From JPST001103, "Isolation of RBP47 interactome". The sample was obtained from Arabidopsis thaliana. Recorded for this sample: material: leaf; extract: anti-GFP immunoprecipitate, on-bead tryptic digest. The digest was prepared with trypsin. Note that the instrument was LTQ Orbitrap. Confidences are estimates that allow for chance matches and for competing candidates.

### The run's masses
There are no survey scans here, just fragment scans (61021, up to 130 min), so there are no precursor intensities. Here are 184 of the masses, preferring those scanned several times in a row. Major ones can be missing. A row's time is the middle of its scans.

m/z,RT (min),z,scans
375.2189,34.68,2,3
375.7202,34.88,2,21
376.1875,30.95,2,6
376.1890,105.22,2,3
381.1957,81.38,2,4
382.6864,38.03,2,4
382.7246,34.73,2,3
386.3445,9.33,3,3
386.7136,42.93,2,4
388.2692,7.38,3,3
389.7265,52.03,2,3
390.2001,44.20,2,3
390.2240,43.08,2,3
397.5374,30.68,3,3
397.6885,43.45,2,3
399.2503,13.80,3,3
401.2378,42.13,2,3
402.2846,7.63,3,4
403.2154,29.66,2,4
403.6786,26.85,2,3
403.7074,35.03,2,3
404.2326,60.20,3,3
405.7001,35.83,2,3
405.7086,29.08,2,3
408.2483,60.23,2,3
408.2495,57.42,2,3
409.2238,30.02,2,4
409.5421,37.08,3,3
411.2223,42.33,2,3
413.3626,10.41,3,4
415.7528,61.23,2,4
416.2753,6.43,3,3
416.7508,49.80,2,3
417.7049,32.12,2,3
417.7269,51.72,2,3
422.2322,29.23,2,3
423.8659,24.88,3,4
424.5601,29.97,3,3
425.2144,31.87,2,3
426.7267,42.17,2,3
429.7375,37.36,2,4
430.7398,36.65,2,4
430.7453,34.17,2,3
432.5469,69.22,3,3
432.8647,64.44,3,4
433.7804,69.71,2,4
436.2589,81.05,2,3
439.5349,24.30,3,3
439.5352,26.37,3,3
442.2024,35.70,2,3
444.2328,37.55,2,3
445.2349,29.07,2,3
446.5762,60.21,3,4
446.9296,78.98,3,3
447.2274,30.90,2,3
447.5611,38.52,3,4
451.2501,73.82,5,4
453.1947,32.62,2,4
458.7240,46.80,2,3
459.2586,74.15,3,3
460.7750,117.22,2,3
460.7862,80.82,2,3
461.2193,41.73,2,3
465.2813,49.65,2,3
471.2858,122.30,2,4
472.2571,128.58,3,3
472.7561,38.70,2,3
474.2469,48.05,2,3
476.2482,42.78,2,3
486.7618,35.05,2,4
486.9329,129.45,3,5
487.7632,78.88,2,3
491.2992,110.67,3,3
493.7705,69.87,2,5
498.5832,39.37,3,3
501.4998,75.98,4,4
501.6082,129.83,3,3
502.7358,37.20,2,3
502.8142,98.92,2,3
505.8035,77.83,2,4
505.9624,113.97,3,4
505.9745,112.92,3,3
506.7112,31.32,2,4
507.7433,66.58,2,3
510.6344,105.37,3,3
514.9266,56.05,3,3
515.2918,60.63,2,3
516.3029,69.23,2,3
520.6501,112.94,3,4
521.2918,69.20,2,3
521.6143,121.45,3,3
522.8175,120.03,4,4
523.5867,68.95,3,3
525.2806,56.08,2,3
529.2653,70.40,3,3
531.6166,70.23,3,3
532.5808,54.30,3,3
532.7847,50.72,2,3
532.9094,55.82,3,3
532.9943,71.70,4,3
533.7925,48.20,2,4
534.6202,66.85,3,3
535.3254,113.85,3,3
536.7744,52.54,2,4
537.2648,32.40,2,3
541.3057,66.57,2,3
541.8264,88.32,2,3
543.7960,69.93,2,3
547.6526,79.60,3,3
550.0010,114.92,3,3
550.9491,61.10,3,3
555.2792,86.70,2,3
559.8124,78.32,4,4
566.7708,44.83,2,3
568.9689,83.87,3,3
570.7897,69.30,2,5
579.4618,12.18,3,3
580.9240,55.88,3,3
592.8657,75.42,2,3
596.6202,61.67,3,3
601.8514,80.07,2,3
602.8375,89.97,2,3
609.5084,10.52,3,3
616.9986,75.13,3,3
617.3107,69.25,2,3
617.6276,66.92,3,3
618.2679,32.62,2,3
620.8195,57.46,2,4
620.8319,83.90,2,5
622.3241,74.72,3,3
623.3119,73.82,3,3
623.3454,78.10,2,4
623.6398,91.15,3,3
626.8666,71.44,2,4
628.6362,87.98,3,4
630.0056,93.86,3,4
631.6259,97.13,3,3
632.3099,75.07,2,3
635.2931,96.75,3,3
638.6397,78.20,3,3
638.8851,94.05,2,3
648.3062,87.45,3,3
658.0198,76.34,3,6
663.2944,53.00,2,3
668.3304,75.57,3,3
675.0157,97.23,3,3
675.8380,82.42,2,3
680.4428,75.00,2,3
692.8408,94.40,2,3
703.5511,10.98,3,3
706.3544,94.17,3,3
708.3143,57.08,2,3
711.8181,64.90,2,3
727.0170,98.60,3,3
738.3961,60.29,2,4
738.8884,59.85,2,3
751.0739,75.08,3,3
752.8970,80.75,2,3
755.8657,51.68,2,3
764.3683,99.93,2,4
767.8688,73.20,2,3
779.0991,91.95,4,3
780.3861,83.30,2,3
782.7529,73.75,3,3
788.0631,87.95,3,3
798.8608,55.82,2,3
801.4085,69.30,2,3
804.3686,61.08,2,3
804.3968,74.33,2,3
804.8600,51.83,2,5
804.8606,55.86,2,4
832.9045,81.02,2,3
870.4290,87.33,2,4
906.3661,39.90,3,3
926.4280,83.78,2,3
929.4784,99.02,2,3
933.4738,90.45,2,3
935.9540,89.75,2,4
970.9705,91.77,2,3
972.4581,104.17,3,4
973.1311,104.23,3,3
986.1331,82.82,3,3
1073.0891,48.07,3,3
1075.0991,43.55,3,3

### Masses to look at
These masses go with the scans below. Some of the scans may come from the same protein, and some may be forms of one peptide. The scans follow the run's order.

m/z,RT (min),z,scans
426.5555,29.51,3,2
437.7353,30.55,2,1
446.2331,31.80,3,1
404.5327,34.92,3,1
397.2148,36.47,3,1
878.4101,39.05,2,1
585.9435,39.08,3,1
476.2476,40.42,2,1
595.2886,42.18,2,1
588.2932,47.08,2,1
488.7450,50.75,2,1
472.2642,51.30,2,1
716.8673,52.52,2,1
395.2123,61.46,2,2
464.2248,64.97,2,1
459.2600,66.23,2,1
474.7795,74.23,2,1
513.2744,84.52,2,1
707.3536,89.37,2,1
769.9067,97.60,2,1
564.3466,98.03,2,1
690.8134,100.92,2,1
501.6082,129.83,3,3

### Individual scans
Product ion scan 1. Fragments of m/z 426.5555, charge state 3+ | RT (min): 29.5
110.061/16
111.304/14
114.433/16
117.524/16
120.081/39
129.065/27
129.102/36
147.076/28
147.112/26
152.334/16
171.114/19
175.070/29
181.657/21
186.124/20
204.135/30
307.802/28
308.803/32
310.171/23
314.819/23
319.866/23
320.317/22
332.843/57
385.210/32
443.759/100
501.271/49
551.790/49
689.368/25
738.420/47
Peak annotations:
147.11 → y1 +K
204.14 → y2 +G
443.76 → y9++
501.27 → y10++ +D
551.79 → y11++ +T
175.07 → b2 +SS
129.10 → y1-H2O
186.12 → y2-H2O
147.08 → a2
Leading candidate: SSTDGRPLSTAGK at M+1
Match probability: 90%

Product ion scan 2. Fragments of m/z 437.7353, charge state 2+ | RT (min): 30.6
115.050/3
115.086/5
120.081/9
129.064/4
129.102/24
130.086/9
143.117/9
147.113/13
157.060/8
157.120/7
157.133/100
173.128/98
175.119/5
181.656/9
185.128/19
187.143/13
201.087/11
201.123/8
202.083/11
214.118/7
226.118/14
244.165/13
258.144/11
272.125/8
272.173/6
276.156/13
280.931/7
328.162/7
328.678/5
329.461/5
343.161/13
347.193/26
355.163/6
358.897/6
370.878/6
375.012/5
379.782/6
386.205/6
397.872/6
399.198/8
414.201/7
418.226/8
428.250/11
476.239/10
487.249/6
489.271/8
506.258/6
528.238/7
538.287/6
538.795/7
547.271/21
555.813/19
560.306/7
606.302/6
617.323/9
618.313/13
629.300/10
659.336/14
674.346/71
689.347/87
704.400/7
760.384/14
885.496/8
Peak annotations:
147.11 → y1 +K
276.16 → y2 +E
347.19 → y3 +A
418.23 → y4 +A
489.27 → y5 +A
560.31 → y6 +A
617.32 → y7 +G
674.35 → y8 +G
201.12 → b2 +SL
258.14 → b3 +G
386.21 → b5 +GA
129.10 → y1-H2O
130.09 → y1-NH3
173.13 → a2
214.12 → AAA internal
272.13 → AAE internal
343.16 → AAAE internal
Leading candidate: SLGGAAAAEK
Match probability: 99%

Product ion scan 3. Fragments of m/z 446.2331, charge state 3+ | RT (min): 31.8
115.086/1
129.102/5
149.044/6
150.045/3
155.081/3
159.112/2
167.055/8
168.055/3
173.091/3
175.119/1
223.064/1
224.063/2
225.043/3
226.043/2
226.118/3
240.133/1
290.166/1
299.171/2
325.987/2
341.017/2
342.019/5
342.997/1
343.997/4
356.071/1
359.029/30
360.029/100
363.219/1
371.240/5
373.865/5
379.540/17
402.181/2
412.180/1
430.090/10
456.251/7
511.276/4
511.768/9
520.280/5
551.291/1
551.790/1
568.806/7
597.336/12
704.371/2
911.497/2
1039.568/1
Peak annotations:
175.12 → y1 +R
371.24 → y3 +PV
597.34 → y5 +PE
299.17 → y5++
363.22 → y6++ +K
911.50 → y8 +GE
456.25 → y8++
520.28 → y9++ +Q
568.81 → y10++ +P
379.54 → y10+++
290.17 → y5-H2O++
511.28 → y9-H2O++
511.77 → y9-NH3++
173.09 → a2
412.18 → PQGE internal
Leading candidate: EAPQGEKPEPVR
Match probability: 99%

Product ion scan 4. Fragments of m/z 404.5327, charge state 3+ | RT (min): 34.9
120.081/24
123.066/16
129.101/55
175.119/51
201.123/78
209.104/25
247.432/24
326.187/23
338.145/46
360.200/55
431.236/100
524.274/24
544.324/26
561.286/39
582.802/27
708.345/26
Peak annotations:
175.12 → y1 +R
360.20 → y3 +NA
431.24 → y4 +A
544.32 → y5 +L
209.10 → b2 +AH
338.15 → b3 +E
Leading candidate: AHEAEELANAR at M+1
Match probability: 99%

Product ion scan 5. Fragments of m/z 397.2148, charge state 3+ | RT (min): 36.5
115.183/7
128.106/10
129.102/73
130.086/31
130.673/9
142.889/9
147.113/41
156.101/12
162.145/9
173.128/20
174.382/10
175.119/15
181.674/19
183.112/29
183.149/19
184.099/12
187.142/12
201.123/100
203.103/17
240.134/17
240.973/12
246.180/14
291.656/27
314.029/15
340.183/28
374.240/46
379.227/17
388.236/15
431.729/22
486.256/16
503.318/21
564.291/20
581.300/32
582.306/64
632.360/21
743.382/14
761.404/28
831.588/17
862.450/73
Peak annotations:
147.11 → y1 +K
246.18 → y2 +V
503.32 → y4 +EK
632.36 → y5 +E
761.40 → y6 +E
862.45 → y7 +T
431.73 → y7++
129.10 → y1-H2O
130.09 → y1-NH3
201.12 → a2
486.26 → EEKV internal
Leading candidate: VEVTEEEKVK
Match probability: 99%

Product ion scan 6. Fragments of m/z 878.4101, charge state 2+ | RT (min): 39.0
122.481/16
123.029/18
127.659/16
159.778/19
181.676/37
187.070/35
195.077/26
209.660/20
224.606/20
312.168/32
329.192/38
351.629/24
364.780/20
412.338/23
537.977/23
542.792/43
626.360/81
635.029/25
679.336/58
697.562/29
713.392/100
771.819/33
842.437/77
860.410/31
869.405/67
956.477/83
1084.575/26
Peak annotations:
329.19 → y3 +GPR
626.36 → y6 +PTV
713.39 → y7 +S
842.44 → y8 +E
956.48 → y9 +N
1084.58 → y10 +K
542.79 → y10++
679.34 → y13++ +GTD
312.17 → y3-NH3
195.08 → b2-H2O
869.41 → precursor-H2O++
187.07 → GE internal
Leading candidate: (-17.03)-QTGEGTDKNESPTVGPR
Match probability: 90%

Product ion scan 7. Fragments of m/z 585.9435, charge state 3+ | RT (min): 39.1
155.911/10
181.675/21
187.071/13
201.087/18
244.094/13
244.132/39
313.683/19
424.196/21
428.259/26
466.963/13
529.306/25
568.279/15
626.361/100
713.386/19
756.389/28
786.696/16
Peak annotations:
428.26 → y4
529.31 → y5 +T
626.36 → y6 +P
313.68 → y6++
713.39 → y7 +S
187.07 → GE internal
Leading candidate: (-17.03)-QTGEGTDKNESPTVGPR
Match probability: 90%

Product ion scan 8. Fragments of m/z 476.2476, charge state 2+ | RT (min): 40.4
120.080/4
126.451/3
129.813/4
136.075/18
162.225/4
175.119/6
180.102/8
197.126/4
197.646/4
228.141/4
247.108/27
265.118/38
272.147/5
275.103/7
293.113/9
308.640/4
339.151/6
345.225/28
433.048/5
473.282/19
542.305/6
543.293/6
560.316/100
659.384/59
Peak annotations:
175.12 → y1 +R
345.23 → y3 +GL
473.28 → y4 +Q
560.32 → y5 +S
659.38 → y6 +V
293.11 → b2 +EY
542.31 → y5-H2O
543.29 → y5-NH3
272.15 → y5-NH3++
275.10 → b2-H2O
265.12 → a2
136.08 → imm(Y)
Leading candidate: EYVSQGLR
Match probability: 99%

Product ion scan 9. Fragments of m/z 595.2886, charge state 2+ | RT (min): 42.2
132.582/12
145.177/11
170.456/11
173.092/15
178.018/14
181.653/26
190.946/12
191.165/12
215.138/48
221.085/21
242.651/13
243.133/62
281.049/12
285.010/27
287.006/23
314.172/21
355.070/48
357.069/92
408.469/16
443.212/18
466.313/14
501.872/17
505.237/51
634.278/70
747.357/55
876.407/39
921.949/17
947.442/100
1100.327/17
Peak annotations:
505.24 → y5
634.28 → y6 +E
747.36 → y7 +I
876.41 → y8 +E
947.44 → y9 +A
243.13 → b2 +LE
314.17 → b3 +A
443.21 → b4 +E
215.14 → a2
Leading candidate: LEAEIEGSGER
Match probability: 99%

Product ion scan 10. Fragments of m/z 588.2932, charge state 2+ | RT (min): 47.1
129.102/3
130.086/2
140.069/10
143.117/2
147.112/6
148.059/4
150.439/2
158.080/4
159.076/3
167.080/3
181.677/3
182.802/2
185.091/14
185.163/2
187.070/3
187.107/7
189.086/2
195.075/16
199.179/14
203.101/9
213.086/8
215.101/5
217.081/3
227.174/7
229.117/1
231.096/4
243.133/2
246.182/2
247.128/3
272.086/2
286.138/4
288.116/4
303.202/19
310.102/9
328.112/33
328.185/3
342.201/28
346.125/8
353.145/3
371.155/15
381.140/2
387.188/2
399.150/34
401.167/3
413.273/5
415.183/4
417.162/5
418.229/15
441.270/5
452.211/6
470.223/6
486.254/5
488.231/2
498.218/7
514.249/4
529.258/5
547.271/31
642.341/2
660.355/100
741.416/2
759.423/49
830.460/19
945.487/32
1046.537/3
Peak annotations:
147.11 → y1 +K
246.18 → y2 +V
303.20 → y3 +G
418.23 → y4 +D
547.27 → y5 +E
660.36 → y6 +I
759.42 → y7 +V
830.46 → y8 +A
945.49 → y9 +D
1046.54 → y10 +T
231.10 → b2 +ET
346.13 → b3 +D
417.16 → b4 +A
129.10 → y1-H2O
130.09 → y1-NH3
529.26 → y5-H2O
642.34 → y6-H2O
741.42 → y7-H2O
213.09 → b2-H2O
328.11 → b3-H2O
399.15 → b4-H2O
498.22 → b5-H2O
203.10 → a2
159.08 → DA-CO internal
187.07 → DA internal
189.09 → TD-CO internal
217.08 → TD internal
243.13 → IE internal
286.14 → DAV internal
288.12 → TDA internal
342.20 → VIE internal
387.19 → TDAV internal
401.17 → EDGV internal
415.18 → IEDG internal
Leading candidate: ETDAVIEDGVK
Match probability: 99%

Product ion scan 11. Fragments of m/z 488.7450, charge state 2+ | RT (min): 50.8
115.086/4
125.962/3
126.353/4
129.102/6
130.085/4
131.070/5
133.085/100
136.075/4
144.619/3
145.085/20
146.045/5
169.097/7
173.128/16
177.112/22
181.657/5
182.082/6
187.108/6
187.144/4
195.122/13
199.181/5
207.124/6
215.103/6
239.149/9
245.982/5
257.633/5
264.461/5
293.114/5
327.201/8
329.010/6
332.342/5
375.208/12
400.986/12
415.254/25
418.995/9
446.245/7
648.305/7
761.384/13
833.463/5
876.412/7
Peak annotations:
375.21 → y3 +PMK
446.25 → y4 +A
648.31 → y6 +SD
761.38 → y7 +L
876.41 → y8 +D
215.10 → b2 +VD
129.10 → y1-H2O
130.09 → y1-NH3
187.11 → a2
Leading candidate: VDLSDAPMK at M+1
Match probability: 99%

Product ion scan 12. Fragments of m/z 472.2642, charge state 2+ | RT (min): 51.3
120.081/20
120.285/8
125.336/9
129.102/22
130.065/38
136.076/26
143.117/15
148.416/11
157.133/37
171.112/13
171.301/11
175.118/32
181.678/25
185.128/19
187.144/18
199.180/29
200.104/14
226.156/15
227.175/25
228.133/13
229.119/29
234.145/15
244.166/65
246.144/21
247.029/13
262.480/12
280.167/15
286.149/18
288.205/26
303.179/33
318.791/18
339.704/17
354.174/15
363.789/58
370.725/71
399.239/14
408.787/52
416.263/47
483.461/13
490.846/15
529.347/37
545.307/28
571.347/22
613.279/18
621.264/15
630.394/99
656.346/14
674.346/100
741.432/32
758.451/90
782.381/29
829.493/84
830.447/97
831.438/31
Peak annotations:
175.12 → y1 +R
288.21 → y2 +L
545.31 → y4 +QE
674.35 → y5 +E
830.45 → y7 +GV
171.11 → b2 +LG
399.24 → y3-H2O
656.35 → y5-H2O
143.12 → a2
Leading candidate: LGVEQELR
Match probability: 95%

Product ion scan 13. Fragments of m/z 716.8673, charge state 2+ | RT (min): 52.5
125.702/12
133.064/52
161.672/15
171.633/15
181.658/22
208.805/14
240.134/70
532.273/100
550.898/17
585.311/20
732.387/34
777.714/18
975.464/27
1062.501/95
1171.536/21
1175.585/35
Peak annotations:
532.27 → y5
732.39 → y7 +SL
975.46 → y9 +DQ
1062.50 → y10 +S
1175.59 → y11 +L
240.13 → b3-H2O
Leading candidate: ASVLSDQSLPNSSK
Match probability: 90%

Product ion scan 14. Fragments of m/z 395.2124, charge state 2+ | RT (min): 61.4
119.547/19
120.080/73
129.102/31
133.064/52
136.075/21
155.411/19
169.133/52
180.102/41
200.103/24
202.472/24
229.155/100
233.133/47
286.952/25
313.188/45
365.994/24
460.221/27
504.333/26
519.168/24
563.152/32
Peak annotations:
229.16 → y2 +PL
200.10 → b2 +AQ
313.19 → b3 +L
460.22 → b4 +M(+15.99)
Leading candidate: AQLM(+15.99)TPL
Match probability: 98%

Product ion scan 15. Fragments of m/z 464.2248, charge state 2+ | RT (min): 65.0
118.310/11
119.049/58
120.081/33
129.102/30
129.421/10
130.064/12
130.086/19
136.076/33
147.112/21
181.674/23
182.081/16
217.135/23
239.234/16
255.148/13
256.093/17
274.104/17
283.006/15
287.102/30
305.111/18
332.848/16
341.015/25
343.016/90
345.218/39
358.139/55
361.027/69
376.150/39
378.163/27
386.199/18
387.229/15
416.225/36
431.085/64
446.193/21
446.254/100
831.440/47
Peak annotations: nothing assigned
Leading candidate: unidentified

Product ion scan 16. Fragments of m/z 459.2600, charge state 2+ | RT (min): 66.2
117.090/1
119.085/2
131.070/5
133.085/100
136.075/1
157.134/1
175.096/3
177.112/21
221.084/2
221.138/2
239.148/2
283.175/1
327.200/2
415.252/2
Peak annotations: nothing assigned
Leading candidate: LGGSSSALPK at M+1
Match probability: 40%

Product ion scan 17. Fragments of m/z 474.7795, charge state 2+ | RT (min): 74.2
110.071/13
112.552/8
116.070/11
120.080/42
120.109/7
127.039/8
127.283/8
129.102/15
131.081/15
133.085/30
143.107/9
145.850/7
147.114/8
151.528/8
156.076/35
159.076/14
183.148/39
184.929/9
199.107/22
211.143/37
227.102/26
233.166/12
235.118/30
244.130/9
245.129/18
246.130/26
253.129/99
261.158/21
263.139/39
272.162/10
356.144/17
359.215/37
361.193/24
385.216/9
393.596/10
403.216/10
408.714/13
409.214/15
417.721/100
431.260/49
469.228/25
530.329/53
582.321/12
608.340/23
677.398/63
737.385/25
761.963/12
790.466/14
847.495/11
Peak annotations:
147.11 → y1 +K
261.16 → y2 +N
431.26 → y4 +GL
530.33 → y5 +V
677.40 → y6 +F
847.50 → y8 +GL
159.08 → b2 +TG
272.16 → b3 +L
129.10 → y1-H2O
244.13 → y2-NH3
131.08 → a2
120.08 → imm(F)
Leading candidate: TGLFVGLNK
Match probability: 99%

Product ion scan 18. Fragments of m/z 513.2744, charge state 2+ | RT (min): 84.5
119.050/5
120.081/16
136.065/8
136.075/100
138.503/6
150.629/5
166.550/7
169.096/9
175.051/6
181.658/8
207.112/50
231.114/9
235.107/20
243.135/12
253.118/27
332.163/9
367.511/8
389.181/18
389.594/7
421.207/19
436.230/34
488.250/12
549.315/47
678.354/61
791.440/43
Peak annotations: nothing assigned
Leading candidate: unknown

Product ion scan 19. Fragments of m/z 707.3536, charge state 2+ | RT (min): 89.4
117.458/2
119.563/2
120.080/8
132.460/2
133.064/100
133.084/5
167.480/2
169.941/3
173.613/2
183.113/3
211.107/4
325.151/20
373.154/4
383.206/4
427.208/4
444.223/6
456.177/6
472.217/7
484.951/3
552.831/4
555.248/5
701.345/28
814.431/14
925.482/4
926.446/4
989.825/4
Peak annotations:
701.35 → y6
814.43 → y7 +L
211.11 → b2 +(-17.03)-QV
325.15 → b3 +N
472.22 → b4 +F
183.11 → a2
444.22 → a4
120.08 → imm(F)
Leading candidate: (-17.03)-QVNFQLPNEDVK
Match probability: 90%

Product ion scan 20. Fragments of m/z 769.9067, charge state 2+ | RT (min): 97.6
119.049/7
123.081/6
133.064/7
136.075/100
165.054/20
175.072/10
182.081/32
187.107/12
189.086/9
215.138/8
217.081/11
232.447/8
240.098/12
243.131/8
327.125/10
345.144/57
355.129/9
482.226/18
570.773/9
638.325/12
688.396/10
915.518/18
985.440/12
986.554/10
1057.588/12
Peak annotations:
688.40 → y6
915.52 → y8 +NL
986.55 → y9 +A
1057.59 → y10 +A
240.10 → b2 +(-17.03)-QQ
482.23 → b4 +IE
Leading candidate: (-17.03)-QQIEAANLEIADLK
Match probability: 90%

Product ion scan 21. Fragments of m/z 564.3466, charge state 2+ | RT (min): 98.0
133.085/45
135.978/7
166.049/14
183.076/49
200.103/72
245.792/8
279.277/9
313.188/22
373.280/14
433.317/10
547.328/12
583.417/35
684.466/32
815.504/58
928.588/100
Peak annotations:
373.28 → y3 +LLK
583.42 → y5 +PL
684.47 → y6 +T
815.50 → y7 +M
928.59 → y8 +L
200.10 → b2 +AQ
313.19 → b3 +L
183.08 → b2-NH3
Leading candidate: AQLMTPLLLK
Match probability: 99%

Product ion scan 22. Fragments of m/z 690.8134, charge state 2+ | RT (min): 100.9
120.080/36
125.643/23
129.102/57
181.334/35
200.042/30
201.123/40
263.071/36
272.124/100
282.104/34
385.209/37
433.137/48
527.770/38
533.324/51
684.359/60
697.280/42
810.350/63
Peak annotations:
697.28 → y6
810.35 → y7 +L
272.12 → b3 +GVD
385.21 → b4 +L
684.36 → b7 +DAL
129.10 → a2
263.07 → DM(+15.99) internal
Leading candidate: GVDLDALLDM(+15.99)STD
Match probability: 70%

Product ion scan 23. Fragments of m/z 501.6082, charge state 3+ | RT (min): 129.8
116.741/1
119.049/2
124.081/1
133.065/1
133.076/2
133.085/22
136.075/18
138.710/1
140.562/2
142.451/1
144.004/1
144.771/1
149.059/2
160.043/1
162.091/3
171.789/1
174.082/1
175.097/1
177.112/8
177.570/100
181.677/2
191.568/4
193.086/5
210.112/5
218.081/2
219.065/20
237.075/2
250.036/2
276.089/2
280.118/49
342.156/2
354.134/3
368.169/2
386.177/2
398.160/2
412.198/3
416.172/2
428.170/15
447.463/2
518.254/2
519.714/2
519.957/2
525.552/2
Peak annotations: nothing assigned
Leading candidate: none found

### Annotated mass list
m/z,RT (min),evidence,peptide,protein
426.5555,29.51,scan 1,SSTDGRPLSTAGK at M+1,RDM16
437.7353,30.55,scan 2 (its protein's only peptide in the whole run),SLGGAAAAEK,RPL36A (rests on one peptide)
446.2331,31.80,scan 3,EAPQGEKPEPVR,RPS15A
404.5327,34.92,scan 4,AHEAEELANAR at M+1,WEB1
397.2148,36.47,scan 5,VEVTEEEKVK,Srp40 C-terminal domain-containing protein (A0A178UMD7)
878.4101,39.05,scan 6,(-17.03)-QTGEGTDKNESPTVGPR,MSI4
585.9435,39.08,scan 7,(-17.03)-QTGEGTDKNESPTVGPR,MSI4
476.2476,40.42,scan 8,EYVSQGLR,RCA
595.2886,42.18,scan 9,LEAEIEGSGER,BAG7
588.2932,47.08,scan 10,ETDAVIEDGVK,Srp40 C-terminal domain-containing protein (A0A178UMD7)
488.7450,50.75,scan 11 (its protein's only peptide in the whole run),VDLSDAPMK at M+1,CIP41 (rests on one peptide)
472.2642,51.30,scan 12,LGVEQELR,WEB1 (or a close relative)
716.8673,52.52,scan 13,ASVLSDQSLPNSSK,Putative rRNA methyltransferase (A0A7G2F2G4)
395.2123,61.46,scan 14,AQLM(+15.99)TPL,RPL9
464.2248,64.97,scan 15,not assigned,-
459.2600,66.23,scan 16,LGGSSSALPK at M+1 (only a guess),"PSAG, if the peptide is right"
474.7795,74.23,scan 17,TGLFVGLNK,RPL36C (or a close relative)
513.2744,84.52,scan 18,not assigned,-
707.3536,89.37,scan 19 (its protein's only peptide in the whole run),(-17.03)-QVNFQLPNEDVK,HDT3 (rests on one peptide)
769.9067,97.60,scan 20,(-17.03)-QQIEAANLEIADLK,CIP1
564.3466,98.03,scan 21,AQLMTPLLLK,RPL9
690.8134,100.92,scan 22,GVDLDALLDM(+15.99)STD (uncertain),"RPS15A (or a close relative), if the peptide is right"
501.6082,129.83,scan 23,not assigned,-

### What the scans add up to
- Scans 4 and 12: 2 peptides of Protein WEAK CHLOROPLAST MOVEMENT UNDER BLUE LIGHT 1 (WEB1, O48724). These scans cover residues 651-661 and 712-719 of its 807 residues. 1 of the peptides could also come from a close relative.
- Scans 5 and 10: 2 peptides of Srp40 C-terminal domain-containing protein (At5g57120, A0A178UMD7). These scans cover residues 102-122 of its 330 residues.
- Scans 14 and 21: 2 peptides of Large ribosomal subunit protein bL9c (RPL9, P25864). These scans cover residues 85-94 of its 197 residues.